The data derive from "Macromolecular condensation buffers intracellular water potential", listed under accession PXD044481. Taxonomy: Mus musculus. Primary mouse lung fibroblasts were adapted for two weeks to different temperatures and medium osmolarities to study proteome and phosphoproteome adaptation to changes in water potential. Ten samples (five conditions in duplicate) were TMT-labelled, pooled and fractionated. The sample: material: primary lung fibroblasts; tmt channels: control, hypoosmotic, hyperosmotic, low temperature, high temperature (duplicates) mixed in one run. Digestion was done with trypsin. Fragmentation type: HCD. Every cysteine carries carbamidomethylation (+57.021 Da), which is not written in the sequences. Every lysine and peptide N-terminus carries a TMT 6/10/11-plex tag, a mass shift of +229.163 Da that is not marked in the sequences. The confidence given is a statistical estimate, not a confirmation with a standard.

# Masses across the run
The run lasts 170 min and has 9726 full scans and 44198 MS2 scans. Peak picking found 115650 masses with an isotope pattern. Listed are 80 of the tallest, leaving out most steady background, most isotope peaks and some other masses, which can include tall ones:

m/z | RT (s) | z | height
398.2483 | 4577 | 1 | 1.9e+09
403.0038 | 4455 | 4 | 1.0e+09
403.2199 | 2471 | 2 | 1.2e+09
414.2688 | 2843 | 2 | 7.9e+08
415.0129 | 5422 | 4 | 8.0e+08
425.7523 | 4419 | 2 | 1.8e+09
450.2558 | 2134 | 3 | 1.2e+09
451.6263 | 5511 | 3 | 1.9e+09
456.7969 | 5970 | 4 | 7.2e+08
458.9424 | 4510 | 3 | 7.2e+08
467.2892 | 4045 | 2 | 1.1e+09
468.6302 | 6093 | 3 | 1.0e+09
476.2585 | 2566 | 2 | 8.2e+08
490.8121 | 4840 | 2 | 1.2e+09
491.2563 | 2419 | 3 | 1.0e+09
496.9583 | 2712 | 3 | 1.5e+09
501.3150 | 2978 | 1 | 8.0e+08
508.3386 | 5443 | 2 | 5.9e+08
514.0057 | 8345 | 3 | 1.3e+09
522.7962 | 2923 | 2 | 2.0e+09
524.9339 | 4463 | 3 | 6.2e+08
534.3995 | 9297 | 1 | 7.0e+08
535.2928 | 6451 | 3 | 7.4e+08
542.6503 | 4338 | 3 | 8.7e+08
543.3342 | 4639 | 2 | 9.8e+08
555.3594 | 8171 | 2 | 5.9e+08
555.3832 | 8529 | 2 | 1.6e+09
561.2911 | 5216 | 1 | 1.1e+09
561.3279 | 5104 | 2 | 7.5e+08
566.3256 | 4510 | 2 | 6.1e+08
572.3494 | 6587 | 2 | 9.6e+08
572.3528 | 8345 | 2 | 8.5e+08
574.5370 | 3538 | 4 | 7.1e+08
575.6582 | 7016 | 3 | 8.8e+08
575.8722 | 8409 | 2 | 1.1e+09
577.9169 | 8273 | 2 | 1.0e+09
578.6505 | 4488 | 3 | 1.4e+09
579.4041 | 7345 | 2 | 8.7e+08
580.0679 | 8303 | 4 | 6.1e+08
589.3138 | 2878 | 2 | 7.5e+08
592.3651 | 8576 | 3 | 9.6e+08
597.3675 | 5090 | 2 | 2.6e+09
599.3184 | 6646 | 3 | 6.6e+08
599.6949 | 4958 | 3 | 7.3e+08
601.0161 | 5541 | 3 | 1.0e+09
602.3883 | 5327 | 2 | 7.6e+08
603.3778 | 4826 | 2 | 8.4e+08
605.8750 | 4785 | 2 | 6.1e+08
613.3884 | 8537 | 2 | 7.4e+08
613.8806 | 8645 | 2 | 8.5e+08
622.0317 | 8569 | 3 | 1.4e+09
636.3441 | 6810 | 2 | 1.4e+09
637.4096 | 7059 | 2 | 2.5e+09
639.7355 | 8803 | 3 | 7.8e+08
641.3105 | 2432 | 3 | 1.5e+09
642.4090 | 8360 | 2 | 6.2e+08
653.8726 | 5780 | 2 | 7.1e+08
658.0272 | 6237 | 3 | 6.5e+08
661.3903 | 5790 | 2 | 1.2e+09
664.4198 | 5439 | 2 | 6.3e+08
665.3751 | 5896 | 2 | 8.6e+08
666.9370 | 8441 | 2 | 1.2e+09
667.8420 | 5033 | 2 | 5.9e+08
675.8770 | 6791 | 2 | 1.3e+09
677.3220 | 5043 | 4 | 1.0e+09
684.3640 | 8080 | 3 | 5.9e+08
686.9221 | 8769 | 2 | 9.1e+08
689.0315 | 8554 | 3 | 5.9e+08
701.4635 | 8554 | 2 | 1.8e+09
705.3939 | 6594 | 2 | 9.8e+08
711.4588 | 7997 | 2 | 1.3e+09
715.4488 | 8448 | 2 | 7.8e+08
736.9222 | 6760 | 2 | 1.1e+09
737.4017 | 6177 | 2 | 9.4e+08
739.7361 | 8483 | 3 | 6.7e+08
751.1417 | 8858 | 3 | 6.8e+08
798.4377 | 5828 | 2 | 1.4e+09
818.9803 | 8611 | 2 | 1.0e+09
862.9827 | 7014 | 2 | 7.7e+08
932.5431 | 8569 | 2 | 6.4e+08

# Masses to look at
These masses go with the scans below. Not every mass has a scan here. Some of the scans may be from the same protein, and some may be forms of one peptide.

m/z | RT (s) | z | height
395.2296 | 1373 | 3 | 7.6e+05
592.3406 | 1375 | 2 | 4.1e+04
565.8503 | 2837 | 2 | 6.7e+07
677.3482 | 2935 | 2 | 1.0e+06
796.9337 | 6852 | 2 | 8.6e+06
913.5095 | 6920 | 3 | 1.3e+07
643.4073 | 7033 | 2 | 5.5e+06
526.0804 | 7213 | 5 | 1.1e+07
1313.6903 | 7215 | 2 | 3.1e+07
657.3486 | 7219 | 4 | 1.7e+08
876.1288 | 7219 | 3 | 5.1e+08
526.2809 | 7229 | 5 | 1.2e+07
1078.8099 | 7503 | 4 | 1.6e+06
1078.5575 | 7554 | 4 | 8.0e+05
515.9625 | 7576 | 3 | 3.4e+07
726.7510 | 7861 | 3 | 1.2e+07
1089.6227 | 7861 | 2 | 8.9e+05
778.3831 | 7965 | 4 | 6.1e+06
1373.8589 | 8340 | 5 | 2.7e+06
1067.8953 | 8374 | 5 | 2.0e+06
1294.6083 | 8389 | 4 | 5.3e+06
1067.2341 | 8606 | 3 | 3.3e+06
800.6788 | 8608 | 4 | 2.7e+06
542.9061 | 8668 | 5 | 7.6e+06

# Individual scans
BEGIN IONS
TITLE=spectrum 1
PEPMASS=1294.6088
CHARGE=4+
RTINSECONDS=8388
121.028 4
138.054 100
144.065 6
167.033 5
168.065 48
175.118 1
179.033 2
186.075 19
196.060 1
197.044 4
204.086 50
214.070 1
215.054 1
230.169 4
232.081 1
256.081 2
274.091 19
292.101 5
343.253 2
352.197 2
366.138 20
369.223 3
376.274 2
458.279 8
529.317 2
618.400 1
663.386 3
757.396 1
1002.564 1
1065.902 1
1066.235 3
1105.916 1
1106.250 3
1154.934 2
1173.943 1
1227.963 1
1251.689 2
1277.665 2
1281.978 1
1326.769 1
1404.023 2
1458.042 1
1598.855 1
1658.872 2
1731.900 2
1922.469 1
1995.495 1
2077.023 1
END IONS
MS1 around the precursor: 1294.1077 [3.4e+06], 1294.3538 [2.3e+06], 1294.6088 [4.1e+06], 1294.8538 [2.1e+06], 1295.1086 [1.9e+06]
Annotated peaks: no assignments
Putative IDs: none found

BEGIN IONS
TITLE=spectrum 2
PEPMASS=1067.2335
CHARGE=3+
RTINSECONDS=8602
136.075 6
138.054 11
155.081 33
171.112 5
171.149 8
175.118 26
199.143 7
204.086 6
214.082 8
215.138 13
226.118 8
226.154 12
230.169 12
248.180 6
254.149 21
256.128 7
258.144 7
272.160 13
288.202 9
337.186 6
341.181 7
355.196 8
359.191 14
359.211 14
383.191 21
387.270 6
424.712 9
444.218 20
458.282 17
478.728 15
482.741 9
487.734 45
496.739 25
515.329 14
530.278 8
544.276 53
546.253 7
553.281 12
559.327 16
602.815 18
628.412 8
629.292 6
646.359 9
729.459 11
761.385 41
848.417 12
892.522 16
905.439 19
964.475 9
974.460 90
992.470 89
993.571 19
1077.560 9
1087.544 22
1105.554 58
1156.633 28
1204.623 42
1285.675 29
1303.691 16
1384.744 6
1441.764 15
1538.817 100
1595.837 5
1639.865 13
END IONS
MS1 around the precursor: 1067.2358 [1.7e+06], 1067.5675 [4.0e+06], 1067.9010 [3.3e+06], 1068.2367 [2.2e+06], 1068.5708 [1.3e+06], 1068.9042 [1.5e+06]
Annotated peaks:
| m/z | ion |
|---|---|
| 175.118 | y1 +R |
| 288.202 | y2 +L |
| 387.270 | y3 +V |
| 515.329 | y4 +Q |
| 628.412 | y5 +I |
| 729.459 | y6 +T |
| 892.522 | y7 +Y |
| 993.571 | y8 +T |
| 1156.633 | y9 +Y |
| 1285.675 | y10 +E |
| 1384.744 | y11 +V |
| 1441.764 | y12 +G |
| 1538.817 | y13 +P |
| 1639.865 | y14 +T |
| 359.211 | b1 +E |
| 458.282 | b2 +V |
| 559.327 | b3 +T |
| 646.359 | b4 +S |
| 761.385 | b5 +D |
| 848.417 | b6 +S |
| 905.439 | b7 +G |
| 992.470 | b8 +S |
| 1105.554 | b9 +I |
| 1204.623 | b10 +V |
| 1303.691 | b11 +V |
| 974.460 | b8-H2O |
| 1087.544 | b9-H2O |
| 964.475 | a8 |
| 1077.560 | a9 |
| 155.081 | PG internal |
| 171.112 | GL internal |
| 171.149 | VV-CO internal |
| 199.143 | VV internal |
| 215.138 | LT internal |
| 254.149 | PGV internal |
| 256.128 | TPG internal |
| 258.144 | GSI internal |
| 272.160 | GLT internal |
| 355.196 | TPGV internal |
| 359.191 | SGLT internal |
| 383.191 | PGVE internal |
| 546.253 | PGVEY internal |
| 136.075 | immonium Y |
| 230.169 | cleaved tag |
Putative IDs:
  EVTSDSGSIVVSGLTPGVEYTYTIQVLR, almost certain, 99%

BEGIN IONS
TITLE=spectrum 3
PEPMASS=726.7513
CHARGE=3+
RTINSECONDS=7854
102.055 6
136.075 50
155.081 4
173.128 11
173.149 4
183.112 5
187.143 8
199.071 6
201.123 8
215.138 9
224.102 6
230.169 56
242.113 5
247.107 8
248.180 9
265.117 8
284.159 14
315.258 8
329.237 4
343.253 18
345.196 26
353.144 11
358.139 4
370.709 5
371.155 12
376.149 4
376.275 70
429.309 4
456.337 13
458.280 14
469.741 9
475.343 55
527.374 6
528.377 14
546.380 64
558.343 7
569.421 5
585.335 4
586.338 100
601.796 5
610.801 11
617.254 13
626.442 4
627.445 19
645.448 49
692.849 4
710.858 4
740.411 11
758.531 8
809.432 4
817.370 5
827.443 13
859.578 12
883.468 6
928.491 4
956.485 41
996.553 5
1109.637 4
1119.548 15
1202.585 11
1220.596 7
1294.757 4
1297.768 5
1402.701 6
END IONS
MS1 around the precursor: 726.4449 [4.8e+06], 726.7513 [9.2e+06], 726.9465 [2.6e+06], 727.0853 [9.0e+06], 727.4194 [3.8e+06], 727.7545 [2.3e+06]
Annotated peaks:
| m/z | ion |
|---|---|
| 376.275 | y1 +K |
| 475.343 | y2 +V |
| 546.380 | y3 +A |
| 645.448 | y4 +V |
| 758.531 | y5 +L |
| 859.578 | y6 +T |
| 345.196 | b1 +N[Deamidated] |
| 458.280 | b2 +L |
| 586.338 | b3 +Q |
| 740.411 | b5 +PG |
| 827.443 | b6 +S |
| 956.485 | b7 +E |
| 1119.548 | b8 +Y |
| 1220.596 | b9 +T |
| 809.432 | b6-H2O |
| 1202.585 | b9-H2O |
| 1402.701 | b11-H2O |
| 558.343 | a3 |
| 928.491 | a7 |
| 155.081 | PG internal |
| 173.128 | TV-CO internal |
| 183.112 | TV-H2O internal |
| 187.143 | TL-CO internal |
| 201.123 | TV internal |
| 215.138 | TL internal |
| 224.102 | PGS-H2O internal |
| 242.113 | PGS internal |
| 247.107 | YT-H2O internal |
| 265.117 | YT internal |
| 371.155 | PGSE internal |
| 102.055 | immonium E |
| 136.075 | immonium Y |
| 230.169 | cleaved tag |
Putative IDs:
  N[Deamidated]LQPGSEYTVTLVAVK, almost certain, 99%

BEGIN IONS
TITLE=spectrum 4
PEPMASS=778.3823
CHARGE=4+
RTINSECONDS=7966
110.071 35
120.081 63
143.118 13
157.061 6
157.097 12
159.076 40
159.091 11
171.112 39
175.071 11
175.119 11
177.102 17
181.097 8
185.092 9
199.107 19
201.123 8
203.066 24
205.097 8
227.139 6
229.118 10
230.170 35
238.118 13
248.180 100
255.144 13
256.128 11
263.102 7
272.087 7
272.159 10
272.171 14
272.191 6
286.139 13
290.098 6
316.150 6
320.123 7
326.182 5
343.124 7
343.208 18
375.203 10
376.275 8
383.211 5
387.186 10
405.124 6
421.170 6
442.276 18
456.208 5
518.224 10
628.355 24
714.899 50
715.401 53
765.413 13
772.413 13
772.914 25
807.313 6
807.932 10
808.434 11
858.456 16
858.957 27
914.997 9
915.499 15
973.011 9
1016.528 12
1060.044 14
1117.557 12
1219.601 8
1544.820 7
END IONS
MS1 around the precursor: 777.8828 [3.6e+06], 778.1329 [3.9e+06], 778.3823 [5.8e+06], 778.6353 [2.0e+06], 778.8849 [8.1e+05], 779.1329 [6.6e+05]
Annotated peaks:
| m/z | ion |
|---|---|
| 175.119 | y1 +R |
| 272.171 | y2 +P |
| 343.208 | y3 +A |
| 442.276 | y4 +V |
| 628.355 | y5 +W |
| 765.413 | y6 +H |
| 383.211 | y6++ |
| 255.144 | y2-NH3 |
| 326.182 | y3-NH3 |
| 238.118 | PTG-H2O internal |
| 256.128 | PTG internal |
| 272.087 | DSS-H2O internal |
| 286.139 | GLD internal |
| 290.098 | DSS internal |
| 316.150 | LDS internal |
| 320.123 | GFD internal |
| 405.124 | DSSD internal |
| 421.170 | TGFD internal |
| 518.224 | PTGFD internal |
| 110.071 | immonium H |
| 120.081 | immonium F |
| 159.091 | immonium W |
| 230.170 | cleaved tag |
Putative IDs:
  TGLDSPTGFDSSDITAN[Deamidated]SFTVHWVAPR as its M+2 isotope, about even, 50%
  TGLDSPTGFDSSDITANSFTVHWVAPR as its M+3 isotope, less likely, 5%
The extra dalton could be deamidation or an isotope peak.

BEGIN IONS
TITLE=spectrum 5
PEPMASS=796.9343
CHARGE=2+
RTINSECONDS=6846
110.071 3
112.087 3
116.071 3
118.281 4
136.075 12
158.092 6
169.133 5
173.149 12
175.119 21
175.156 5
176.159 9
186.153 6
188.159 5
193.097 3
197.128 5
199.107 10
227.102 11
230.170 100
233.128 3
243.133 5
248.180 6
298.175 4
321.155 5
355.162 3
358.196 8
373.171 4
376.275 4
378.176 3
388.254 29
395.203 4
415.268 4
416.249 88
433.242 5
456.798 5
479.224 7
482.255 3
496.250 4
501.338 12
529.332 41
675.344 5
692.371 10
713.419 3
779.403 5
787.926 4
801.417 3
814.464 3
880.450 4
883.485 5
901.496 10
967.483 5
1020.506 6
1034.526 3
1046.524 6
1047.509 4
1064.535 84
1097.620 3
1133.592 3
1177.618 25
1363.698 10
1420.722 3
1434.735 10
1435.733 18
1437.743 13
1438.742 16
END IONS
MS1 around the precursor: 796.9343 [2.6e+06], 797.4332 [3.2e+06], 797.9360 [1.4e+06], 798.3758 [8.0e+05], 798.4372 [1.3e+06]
Annotated peaks:
| m/z | ion |
|---|---|
| 175.119 | y1 +R |
| 395.203 | y3 +GY |
| 496.250 | y4 +T |
| 692.371 | y6 +PV |
| 779.403 | y7 +S |
| 880.450 | y8 +T |
| 967.483 | y9 +S |
| 1064.535 | y10 +P |
| 1177.618 | y11 +L |
| 416.249 | b1 +W |
| 529.332 | b2 +L |
| 713.419 | b4 +PS |
| 814.464 | b5 +T |
| 901.496 | b6 +S |
| 1097.620 | b8 +PV |
| 158.092 | y1-NH3 |
| 321.155 | y2-NH3 |
| 378.176 | y3-NH3 |
| 479.224 | y4-NH3 |
| 675.344 | y6-NH3 |
| 1046.524 | y10-H2O |
| 1047.509 | y10-NH3 |
| 883.485 | b6-H2O |
| 388.254 | a1 |
| 501.338 | a2 |
| 787.926 | precursor-H2O++ |
| 169.133 | PV-CO internal |
| 197.128 | PV internal |
| 298.175 | LPS internal |
| 373.171 | PSTS internal |
| 112.087 | immonium R-NH3 |
| 136.075 | immonium Y |
| 230.170 | cleaved tag |
Putative IDs:
  WLPSTSPVTGYR, almost certain, 99%

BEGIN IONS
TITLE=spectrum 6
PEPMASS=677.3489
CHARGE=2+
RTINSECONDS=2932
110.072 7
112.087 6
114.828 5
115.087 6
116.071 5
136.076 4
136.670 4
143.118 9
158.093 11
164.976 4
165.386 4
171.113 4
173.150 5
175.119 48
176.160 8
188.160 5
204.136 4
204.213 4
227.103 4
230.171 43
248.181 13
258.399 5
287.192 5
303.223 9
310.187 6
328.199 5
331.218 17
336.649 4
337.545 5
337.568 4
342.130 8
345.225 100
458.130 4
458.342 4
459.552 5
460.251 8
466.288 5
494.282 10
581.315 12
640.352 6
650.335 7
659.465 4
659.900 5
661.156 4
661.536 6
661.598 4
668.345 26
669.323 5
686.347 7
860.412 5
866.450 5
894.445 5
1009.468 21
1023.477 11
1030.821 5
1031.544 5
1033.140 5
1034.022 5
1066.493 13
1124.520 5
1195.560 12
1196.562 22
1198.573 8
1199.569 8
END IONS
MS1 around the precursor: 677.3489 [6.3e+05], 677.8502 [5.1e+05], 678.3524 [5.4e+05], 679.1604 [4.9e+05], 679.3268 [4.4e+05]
Annotated peaks:
| m/z | ion |
|---|---|
| 175.119 | y1 +R |
| 345.225 | y3 +GI |
| 460.251 | y4 +D |
| 686.347 | y6 +PE |
| 860.412 | y8 +SS |
| 1023.477 | y9 +Y |
| 331.218 | b1 +T |
| 494.282 | b2 +Y |
| 581.315 | b3 +S |
| 668.345 | b4 +S |
| 894.445 | b6 +PE |
| 1009.468 | b7 +D |
| 1066.493 | b8 +G |
| 158.093 | y1-NH3 |
| 328.199 | y3-NH3 |
| 669.323 | y6-NH3 |
| 650.335 | b4-H2O |
| 303.223 | a1 |
| 466.288 | a2 |
| 640.352 | a4 |
| 866.450 | a6 |
| 143.118 | GI-CO internal |
| 171.113 | GI internal |
| 227.103 | PE internal |
| 342.130 | PED internal |
| 112.087 | immonium R-NH3 |
| 136.076 | immonium Y |
| 230.171 | cleaved tag |
Putative IDs:
  TYSSPEDGIR, highly likely, 90%

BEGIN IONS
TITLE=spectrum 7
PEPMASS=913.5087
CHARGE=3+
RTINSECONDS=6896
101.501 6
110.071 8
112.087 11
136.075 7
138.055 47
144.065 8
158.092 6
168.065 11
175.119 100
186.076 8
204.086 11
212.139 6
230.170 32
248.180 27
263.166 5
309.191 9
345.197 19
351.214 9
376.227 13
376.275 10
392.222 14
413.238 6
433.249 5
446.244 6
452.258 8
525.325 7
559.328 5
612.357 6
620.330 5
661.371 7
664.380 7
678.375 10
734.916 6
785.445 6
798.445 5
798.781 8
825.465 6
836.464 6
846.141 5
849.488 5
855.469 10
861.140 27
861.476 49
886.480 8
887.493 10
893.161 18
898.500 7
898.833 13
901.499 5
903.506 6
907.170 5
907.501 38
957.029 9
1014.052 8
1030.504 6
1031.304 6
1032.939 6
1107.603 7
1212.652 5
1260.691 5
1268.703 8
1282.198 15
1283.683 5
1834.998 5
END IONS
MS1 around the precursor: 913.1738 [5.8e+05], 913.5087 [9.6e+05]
Annotated peaks:
| m/z | ion |
|---|---|
| 175.119 | y1 +R |
| 525.325 | y4 +PPR |
| 263.166 | y4++ |
| 612.357 | y5 +S |
| 825.465 | y7 +NV |
| 413.238 | y7++ |
| 1834.998 | y17 |
| 798.445 | y22+++ |
| 345.197 | b1 +D |
| 446.244 | b2 +T |
| 559.328 | b3 +L |
| 903.506 | b6 +TSR |
| 452.258 | b6++ |
| 678.375 | b11++ |
| 734.916 | b12++ +I |
| 785.445 | b13++ +T |
| 957.029 | b16++ +TLE |
| 1014.052 | b17++ +N |
| 1282.198 | b22++ |
| 158.092 | y1-NH3 |
| 886.480 | b6-NH3 |
| 620.330 | b10-NH3++ |
| 907.170 | precursor-H2O+++ |
| 907.501 | precursor-NH3+++ |
| 351.214 | PPR internal |
| 112.087 | immonium R-NH3 |
| 230.170 | cleaved tag |
| 798.781 | y22+++ iso1 |
Putative IDs:
  DTLTSRPAQGVITTLENVSPPRR as its M+1 isotope, almost certain, 99%

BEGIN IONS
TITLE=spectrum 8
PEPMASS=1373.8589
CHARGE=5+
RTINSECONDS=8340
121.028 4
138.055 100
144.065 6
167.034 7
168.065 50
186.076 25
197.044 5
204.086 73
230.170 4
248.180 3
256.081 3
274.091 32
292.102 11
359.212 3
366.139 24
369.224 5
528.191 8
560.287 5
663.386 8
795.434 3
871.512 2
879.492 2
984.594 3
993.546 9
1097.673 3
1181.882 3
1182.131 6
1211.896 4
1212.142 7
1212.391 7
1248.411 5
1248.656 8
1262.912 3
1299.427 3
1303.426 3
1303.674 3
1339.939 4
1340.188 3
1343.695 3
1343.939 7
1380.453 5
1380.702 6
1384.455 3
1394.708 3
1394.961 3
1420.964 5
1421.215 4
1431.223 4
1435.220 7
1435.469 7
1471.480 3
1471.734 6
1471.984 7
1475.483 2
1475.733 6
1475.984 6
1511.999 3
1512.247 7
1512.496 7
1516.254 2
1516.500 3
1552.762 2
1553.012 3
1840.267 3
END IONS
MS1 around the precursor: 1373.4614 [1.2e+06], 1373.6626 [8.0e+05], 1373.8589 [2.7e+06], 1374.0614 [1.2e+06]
Annotated peaks: no assignments
Putative IDs: unknown

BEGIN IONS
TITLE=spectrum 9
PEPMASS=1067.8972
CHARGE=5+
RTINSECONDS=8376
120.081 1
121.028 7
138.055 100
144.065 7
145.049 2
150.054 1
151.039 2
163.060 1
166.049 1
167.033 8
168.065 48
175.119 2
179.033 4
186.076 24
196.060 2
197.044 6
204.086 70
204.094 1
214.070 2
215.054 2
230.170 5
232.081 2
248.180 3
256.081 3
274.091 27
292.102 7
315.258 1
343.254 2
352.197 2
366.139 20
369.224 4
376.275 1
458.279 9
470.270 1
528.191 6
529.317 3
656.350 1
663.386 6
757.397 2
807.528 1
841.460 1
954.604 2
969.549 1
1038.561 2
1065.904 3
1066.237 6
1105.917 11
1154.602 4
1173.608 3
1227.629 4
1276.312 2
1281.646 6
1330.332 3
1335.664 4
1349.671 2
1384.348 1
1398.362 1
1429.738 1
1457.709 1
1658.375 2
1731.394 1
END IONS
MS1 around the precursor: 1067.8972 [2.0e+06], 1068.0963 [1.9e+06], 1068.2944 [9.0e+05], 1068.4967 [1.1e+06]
Annotated peaks:
| m/z | ion |
|---|---|
| 175.119 | y1 +R |
| 369.224 | y3 +PP |
| 470.270 | y4 +T |
| 656.350 | y5 +W |
| 757.397 | y6 +T |
| 969.549 | y8 +LV |
| 663.386 | y11++ +RTV |
| 343.254 | b1 +L |
| 458.279 | b2 +D |
| 529.317 | b3 +A |
| 841.460 | b6 +PTN |
| 352.197 | y3-NH3 |
| 315.258 | a1 |
| 138.055 | HexNAc fragment oxonium |
| 144.065 | HexNAc fragment oxonium |
| 168.065 | HexNAc-2H2O oxonium |
| 186.076 | HexNAc-H2O oxonium |
| 204.086 | HexNAc oxonium |
| 274.091 | NeuAc-H2O oxonium |
| 292.102 | NeuAc oxonium |
| 366.139 | HexHexNAc oxonium |
| 528.191 | Hex2HexNAc oxonium |
| 1105.917 | Y1+++ |
| 1154.602 | Y1+Fuc+++ |
| 1173.608 | Y2+++ |
| 1227.629 | Y3+++ |
| 1281.646 | Y4+++ |
| 1335.664 | Y5+++ |
| 1658.375 | Y1++ |
| 1731.394 | Y1+Fuc++ |
| 120.081 | immonium F |
| 230.170 | cleaved tag |
Putative IDs:
  LDAPTNLQFVN[Glycan:HexNAc4Hex6Fuc1NeuAc1]ETDRTVLVTWTPPR as its M+1 isotope, highly likely, 90%

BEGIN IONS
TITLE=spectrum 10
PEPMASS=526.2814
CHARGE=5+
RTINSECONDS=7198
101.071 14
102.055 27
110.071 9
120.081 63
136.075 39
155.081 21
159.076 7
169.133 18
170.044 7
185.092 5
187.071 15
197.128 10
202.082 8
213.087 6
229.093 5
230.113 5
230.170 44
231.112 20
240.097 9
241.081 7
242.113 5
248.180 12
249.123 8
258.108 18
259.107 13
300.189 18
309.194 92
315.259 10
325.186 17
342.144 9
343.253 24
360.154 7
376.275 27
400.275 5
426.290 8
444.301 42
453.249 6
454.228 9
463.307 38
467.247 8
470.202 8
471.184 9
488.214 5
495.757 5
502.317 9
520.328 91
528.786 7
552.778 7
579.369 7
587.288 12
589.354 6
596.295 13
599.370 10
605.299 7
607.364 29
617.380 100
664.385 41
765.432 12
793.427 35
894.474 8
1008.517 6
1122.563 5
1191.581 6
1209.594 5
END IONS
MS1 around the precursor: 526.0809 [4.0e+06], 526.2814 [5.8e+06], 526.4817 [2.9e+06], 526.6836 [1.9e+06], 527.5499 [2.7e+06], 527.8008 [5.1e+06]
Annotated peaks:
| m/z | ion |
|---|---|
| 376.275 | y1 +K |
| 463.307 | y2 +S |
| 520.328 | y3 +G |
| 617.380 | y4 +P |
| 309.194 | y4++ |
| 343.253 | b1 +I |
| 444.301 | b2 +T |
| 607.364 | b3 +Y |
| 664.385 | b4 +G |
| 793.427 | b5 +E |
| 894.474 | b6 +T |
| 1008.517 | b8 +GG |
| 1122.563 | b9 +N |
| 1209.594 | b10 +S |
| 502.317 | y3-H2O |
| 599.370 | y4-H2O |
| 300.189 | y4-H2O++ |
| 426.290 | b2-H2O |
| 589.354 | b3-H2O |
| 1191.581 | b10-H2O |
| 315.259 | a1 |
| 579.369 | a3 |
| 765.432 | a5 |
| 155.081 | PG internal |
| 159.076 | TG internal |
| 169.133 | PV-CO internal |
| 185.092 | SP internal |
| 187.071 | GE internal |
| 197.128 | PV internal |
| 202.082 | NS internal |
| 229.093 | GGN internal |
| 230.113 | QE-CO internal |
| 231.112 | FT-H2O internal |
| 240.097 | QE-H2O internal |
| 242.113 | PGS internal |
| 249.123 | FT internal |
| 258.108 | QE internal |
| 325.186 | PVQ internal |
| 454.228 | PVQE internal |
| 101.071 | immonium Q |
| 102.055 | immonium E |
| 120.081 | immonium F |
| 136.075 | immonium Y |
| 230.170 | cleaved tag |
Putative IDs:
  ITYGETGGNSPVQEFTVPGSK as its M+1 isotope, almost certain, 99%

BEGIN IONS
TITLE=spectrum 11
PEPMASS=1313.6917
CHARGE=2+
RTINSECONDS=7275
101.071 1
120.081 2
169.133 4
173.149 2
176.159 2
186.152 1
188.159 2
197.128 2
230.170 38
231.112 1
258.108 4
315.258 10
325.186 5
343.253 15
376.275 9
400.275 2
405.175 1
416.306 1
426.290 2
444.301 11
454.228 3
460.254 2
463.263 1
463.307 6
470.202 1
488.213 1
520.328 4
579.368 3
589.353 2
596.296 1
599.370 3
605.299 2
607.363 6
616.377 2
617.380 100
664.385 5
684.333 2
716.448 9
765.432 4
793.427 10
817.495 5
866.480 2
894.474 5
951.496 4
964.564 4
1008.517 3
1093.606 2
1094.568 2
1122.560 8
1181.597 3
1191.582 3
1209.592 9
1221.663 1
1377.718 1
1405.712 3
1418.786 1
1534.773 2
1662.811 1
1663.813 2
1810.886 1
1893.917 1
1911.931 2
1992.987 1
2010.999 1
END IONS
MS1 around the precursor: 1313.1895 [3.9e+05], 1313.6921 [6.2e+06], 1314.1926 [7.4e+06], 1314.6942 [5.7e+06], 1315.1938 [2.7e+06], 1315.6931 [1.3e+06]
Annotated peaks:
| m/z | ion |
|---|---|
| 376.275 | y1 +K |
| 463.307 | y2 +S |
| 520.328 | y3 +G |
| 617.380 | y4 +P |
| 716.448 | y5 +V |
| 817.495 | y6 +T |
| 964.564 | y7 +F |
| 1093.606 | y8 +E |
| 1221.663 | y9 +Q |
| 343.253 | b1 +I |
| 444.301 | b2 +T |
| 607.363 | b3 +Y |
| 664.385 | b4 +G |
| 793.427 | b5 +E |
| 894.474 | b6 +T |
| 951.496 | b7 +G |
| 1008.517 | b8 +G |
| 1122.560 | b9 +N |
| 1209.592 | b10 +S |
| 1405.712 | b12 +PV |
| 1662.811 | b14 +QE |
| 599.370 | y4-H2O |
| 426.290 | b2-H2O |
| 589.353 | b3-H2O |
| 1191.582 | b10-H2O |
| 1893.917 | b16-NH3 |
| 315.258 | a1 |
| 416.306 | a2 |
| 579.368 | a3 |
| 765.432 | a5 |
| 866.480 | a6 |
| 1094.568 | a9 |
| 1181.597 | a10 |
| 1377.718 | a12 |
| 169.133 | PV-CO internal |
| 197.128 | PV internal |
| 258.108 | QE internal |
| 325.186 | PVQ internal |
| 405.175 | QEF internal |
| 454.228 | PVQE internal |
| 101.071 | immonium Q |
| 120.081 | immonium F |
| 230.170 | cleaved tag |
| 1663.813 | b14 iso1 |
Putative IDs:
  ITYGETGGNSPVQEFTVPGSK, almost certain, 99%

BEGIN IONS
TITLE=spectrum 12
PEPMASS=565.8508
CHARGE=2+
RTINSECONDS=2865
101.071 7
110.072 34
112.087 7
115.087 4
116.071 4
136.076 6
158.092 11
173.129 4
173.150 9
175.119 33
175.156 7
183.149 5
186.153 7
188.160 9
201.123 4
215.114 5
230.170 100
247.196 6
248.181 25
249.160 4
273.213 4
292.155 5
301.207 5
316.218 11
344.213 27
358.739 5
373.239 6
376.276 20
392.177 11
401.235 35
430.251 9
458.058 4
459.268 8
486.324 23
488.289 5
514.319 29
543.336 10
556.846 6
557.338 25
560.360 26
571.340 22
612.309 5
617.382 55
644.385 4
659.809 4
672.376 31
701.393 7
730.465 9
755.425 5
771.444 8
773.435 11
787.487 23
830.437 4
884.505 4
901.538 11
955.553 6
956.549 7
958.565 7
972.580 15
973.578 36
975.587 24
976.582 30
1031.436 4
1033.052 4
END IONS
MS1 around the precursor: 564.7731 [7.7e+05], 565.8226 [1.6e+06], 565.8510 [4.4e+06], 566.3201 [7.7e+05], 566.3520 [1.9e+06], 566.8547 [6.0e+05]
Annotated peaks:
| m/z | ion |
|---|---|
| 376.276 | y1 +K |
| 560.360 | y3 +PS |
| 617.382 | y4 +G |
| 730.465 | y5 +L |
| 787.487 | y6 +G |
| 344.213 | b1 +N |
| 401.235 | b2 +G |
| 514.319 | b3 +L |
| 571.340 | b4 +G |
| 755.425 | b6 +PS |
| 543.336 | y3-NH3 |
| 316.218 | a1 |
| 373.239 | a2 |
| 486.324 | a3 |
| 556.846 | precursor-H2O++ |
| 557.338 | precursor-NH3++ |
| 230.170 | cleaved tag |
Putative IDs:
  NGLGPSK, almost certain, 99%

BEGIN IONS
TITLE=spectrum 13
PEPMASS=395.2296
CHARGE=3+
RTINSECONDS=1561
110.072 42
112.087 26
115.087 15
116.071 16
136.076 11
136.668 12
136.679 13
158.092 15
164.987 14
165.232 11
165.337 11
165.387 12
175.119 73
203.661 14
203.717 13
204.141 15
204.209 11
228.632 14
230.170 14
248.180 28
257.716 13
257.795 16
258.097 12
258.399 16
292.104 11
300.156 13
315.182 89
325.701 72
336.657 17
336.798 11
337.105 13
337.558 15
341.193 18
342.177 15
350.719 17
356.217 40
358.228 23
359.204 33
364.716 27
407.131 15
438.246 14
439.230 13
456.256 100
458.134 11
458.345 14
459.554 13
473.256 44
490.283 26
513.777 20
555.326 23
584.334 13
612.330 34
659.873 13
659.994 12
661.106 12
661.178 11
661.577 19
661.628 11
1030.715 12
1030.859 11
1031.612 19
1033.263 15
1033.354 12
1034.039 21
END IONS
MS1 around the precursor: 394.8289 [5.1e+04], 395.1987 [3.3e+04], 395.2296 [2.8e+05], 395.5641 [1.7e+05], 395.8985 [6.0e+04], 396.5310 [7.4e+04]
Annotated peaks:
| m/z | ion |
|---|---|
| 175.119 | y1 +R |
| 359.204 | y3 +PS |
| 456.256 | y4 +P |
| 228.632 | y4++ |
| 555.326 | y5 +V |
| 356.217 | y6++ +R |
| 358.228 | b1 +Q |
| 473.256 | b2 +D |
| 315.182 | b3++ +R |
| 364.716 | b4++ +V |
| 158.092 | y1-NH3 |
| 341.193 | y3-H2O |
| 342.177 | y3-NH3 |
| 438.246 | y4-H2O |
| 439.230 | y4-NH3 |
| 612.330 | b3-NH3 |
| 112.087 | immonium R-NH3 |
| 230.170 | cleaved tag |
Putative IDs:
  QDRVPPSR, almost certain, 99%

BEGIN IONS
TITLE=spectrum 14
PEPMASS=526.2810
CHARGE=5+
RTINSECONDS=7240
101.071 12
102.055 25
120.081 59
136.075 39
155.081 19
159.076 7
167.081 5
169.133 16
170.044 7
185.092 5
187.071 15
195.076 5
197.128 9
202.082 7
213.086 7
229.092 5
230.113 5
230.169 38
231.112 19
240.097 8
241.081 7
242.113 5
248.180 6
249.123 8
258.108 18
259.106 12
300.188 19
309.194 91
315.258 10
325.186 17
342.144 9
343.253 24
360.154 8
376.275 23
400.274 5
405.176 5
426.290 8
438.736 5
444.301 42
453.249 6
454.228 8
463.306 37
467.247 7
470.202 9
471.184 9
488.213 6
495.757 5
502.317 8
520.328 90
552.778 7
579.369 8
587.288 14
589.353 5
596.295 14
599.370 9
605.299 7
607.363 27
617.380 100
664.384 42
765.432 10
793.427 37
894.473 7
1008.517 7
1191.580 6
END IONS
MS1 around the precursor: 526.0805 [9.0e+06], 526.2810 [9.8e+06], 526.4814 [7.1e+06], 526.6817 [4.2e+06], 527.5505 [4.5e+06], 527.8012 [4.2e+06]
Annotated peaks:
| m/z | ion |
|---|---|
| 376.275 | y1 +K |
| 463.306 | y2 +S |
| 520.328 | y3 +G |
| 617.380 | y4 +P |
| 309.194 | y4++ |
| 343.253 | b1 +I |
| 444.301 | b2 +T |
| 607.363 | b3 +Y |
| 664.384 | b4 +G |
| 793.427 | b5 +E |
| 894.473 | b6 +T |
| 1008.517 | b8 +GG |
| 502.317 | y3-H2O |
| 599.370 | y4-H2O |
| 300.188 | y4-H2O++ |
| 426.290 | b2-H2O |
| 589.353 | b3-H2O |
| 1191.580 | b10-H2O |
| 315.258 | a1 |
| 579.369 | a3 |
| 765.432 | a5 |
| 155.081 | PG internal |
| 159.076 | TG internal |
| 167.081 | SP-H2O internal |
| 169.133 | PV-CO internal |
| 185.092 | SP internal |
| 187.071 | GE internal |
| 197.128 | PV internal |
| 202.082 | NS internal |
| 229.092 | GGN internal |
| 230.113 | QE-CO internal |
| 231.112 | FT-H2O internal |
| 240.097 | QE-H2O internal |
| 242.113 | PGS internal |
| 249.123 | FT internal |
| 258.108 | QE internal |
| 325.186 | PVQ internal |
| 405.176 | QEF internal |
| 454.228 | PVQE internal |
| 101.071 | immonium Q |
| 102.055 | immonium E |
| 120.081 | immonium F |
| 136.075 | immonium Y |
| 230.169 | cleaved tag |
Putative IDs:
  ITYGETGGNSPVQEFTVPGSK as its M+1 isotope, almost certain, 99%

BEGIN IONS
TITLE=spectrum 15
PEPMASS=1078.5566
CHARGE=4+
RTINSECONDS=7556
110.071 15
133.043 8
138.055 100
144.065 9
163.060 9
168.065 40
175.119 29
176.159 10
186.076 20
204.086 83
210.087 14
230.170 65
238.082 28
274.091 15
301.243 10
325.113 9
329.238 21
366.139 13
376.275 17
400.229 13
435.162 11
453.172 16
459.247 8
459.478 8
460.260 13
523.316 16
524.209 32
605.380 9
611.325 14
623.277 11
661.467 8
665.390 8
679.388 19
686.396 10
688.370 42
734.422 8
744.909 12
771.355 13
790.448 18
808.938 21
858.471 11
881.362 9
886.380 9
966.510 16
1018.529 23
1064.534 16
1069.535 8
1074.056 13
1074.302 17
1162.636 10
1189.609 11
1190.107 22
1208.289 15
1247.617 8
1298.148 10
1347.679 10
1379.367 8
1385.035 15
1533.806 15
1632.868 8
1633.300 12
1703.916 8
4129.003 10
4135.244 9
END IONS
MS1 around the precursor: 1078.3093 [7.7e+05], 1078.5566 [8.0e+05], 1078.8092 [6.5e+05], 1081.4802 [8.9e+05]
Annotated peaks:
| m/z | ion |
|---|---|
| 175.119 | y1 +R |
| 1064.534 | y10 |
| 1018.529 | y18++ |
| 1189.609 | y21++ +VQD |
| 460.260 | b2 +TE |
| 688.370 | b4 +ID |
| 523.316 | b5++ +K |
| 679.388 | b8++ +PSQ |
| 744.909 | b9++ +M |
| 808.938 | b10++ +Q |
| 858.471 | b11++ +V |
| 966.510 | b13++ +TD |
| 230.170 | cleaved tag |
| 1190.107 | y21++ iso1 |
Putative IDs:
  TEIDKPSQMQVTDVQDNSISVRW[Oxidation]LPSTSPVTGYR as its M+2 isotope, highly likely, 90%

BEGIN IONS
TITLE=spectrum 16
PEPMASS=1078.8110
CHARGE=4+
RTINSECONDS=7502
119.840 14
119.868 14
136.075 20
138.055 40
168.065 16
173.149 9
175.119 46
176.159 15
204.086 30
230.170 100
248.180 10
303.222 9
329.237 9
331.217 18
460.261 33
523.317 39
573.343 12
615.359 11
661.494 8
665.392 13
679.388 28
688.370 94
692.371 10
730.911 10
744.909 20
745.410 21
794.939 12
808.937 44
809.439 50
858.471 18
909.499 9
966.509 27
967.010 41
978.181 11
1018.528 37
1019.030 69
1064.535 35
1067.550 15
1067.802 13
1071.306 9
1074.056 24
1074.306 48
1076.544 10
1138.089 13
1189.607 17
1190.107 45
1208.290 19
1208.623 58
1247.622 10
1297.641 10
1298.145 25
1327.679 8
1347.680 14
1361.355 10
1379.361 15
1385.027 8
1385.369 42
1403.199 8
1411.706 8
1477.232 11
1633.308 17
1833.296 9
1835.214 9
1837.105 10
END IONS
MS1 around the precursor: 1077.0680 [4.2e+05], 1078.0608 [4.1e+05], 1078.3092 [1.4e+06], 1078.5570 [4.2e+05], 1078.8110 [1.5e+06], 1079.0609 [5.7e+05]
Annotated peaks:
| m/z | ion |
|---|---|
| 175.119 | y1 +R |
| 692.371 | y6 |
| 1064.535 | y10 |
| 1018.528 | y18++ |
| 1189.607 | y21++ +VQD |
| 1297.641 | y23++ +TD |
| 331.217 | b1 +T |
| 460.261 | b2 +E |
| 573.343 | b3 +I |
| 688.370 | b4 +D |
| 523.317 | b5++ +K |
| 615.359 | b7++ +PS |
| 679.388 | b8++ +Q |
| 744.909 | b9++ +M |
| 808.937 | b10++ +Q |
| 858.471 | b11++ +V |
| 966.509 | b13++ +TD |
| 303.222 | a1 |
| 136.075 | immonium Y |
| 230.170 | cleaved tag |
| 745.410 | b9++ iso1 |
| 809.439 | b10++ iso1 |
| 967.010 | b13++ iso1 |
| 1019.030 | y18++ iso1 |
| 1190.107 | y21++ iso1 |
| 1298.145 | y23++ iso1 |
Putative IDs:
  TEIDKPSQMQVTDVQDNSISVRW[Oxidation]LPSTSPVTGYR as its M+3 isotope, highly likely, 90%

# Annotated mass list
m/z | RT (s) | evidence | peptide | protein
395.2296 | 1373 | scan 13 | QDRVPPSR | Fn1
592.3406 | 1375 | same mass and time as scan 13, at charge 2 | QDRVPPSR | Fn1
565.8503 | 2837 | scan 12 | NGLGPSK | Fn1
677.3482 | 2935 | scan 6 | TYSSPEDGIR | Fn1
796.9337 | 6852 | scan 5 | WLPSTSPVTGYR | Fn1
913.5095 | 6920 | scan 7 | DTLTSRPAQGVITTLENVSPPRR as its M+1 isotope | Fn1
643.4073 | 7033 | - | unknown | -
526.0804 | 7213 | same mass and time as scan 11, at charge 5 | ITYGETGGNSPVQEFTVPGSK | Fn1
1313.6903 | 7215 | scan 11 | ITYGETGGNSPVQEFTVPGSK | Fn1
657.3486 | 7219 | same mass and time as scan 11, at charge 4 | ITYGETGGNSPVQEFTVPGSK | Fn1
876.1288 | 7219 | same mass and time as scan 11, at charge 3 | ITYGETGGNSPVQEFTVPGSK | Fn1
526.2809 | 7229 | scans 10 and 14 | ITYGETGGNSPVQEFTVPGSK as its M+1 isotope | Fn1
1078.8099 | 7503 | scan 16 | TEIDKPSQMQVTDVQDNSISVRW[Oxidation]LPSTSPVTGYR as its M+3 isotope | Fn1
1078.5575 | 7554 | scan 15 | TEIDKPSQMQVTDVQDNSISVRW[Oxidation]LPSTSPVTGYR as its M+2 isotope | Fn1
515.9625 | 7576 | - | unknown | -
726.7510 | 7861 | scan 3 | N[Deamidated]LQPGSEYTVTLVAVK | Fn1
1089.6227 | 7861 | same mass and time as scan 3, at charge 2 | N[Deamidated]LQPGSEYTVTLVAVK | Fn1
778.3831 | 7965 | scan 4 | TGLDSPTGFDSSDITAN[Deamidated]SFTVHWVAPR as its M+2 isotope (uncertain) | Fn1, if the peptide is right
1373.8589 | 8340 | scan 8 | unknown | -
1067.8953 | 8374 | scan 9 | LDAPTNLQFVN[Glycan:HexNAc4Hex6Fuc1NeuAc1]ETDRTVLVTWTPPR as its M+1 isotope | Fn1
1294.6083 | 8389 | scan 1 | unknown | -
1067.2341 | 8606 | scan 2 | EVTSDSGSIVVSGLTPGVEYTYTIQVLR | Fn1
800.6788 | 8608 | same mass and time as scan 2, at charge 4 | EVTSDSGSIVVSGLTPGVEYTYTIQVLR | Fn1
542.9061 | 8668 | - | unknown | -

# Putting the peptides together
- Scans 2, 3, 5, 6, 7, 9, 10, 11, 12, 13, 14, 15 and 16: 10 peptides of Fibronectin (Fn1, P11276). These scans cover residues 996-1020, 1054-1069, 1129-1156, 1493-1500, 1570-1590, 1630-1663, 1670-1676, 1755-1764 and 1887-1909 of its 2477 residues. Scan 4 may belong here too.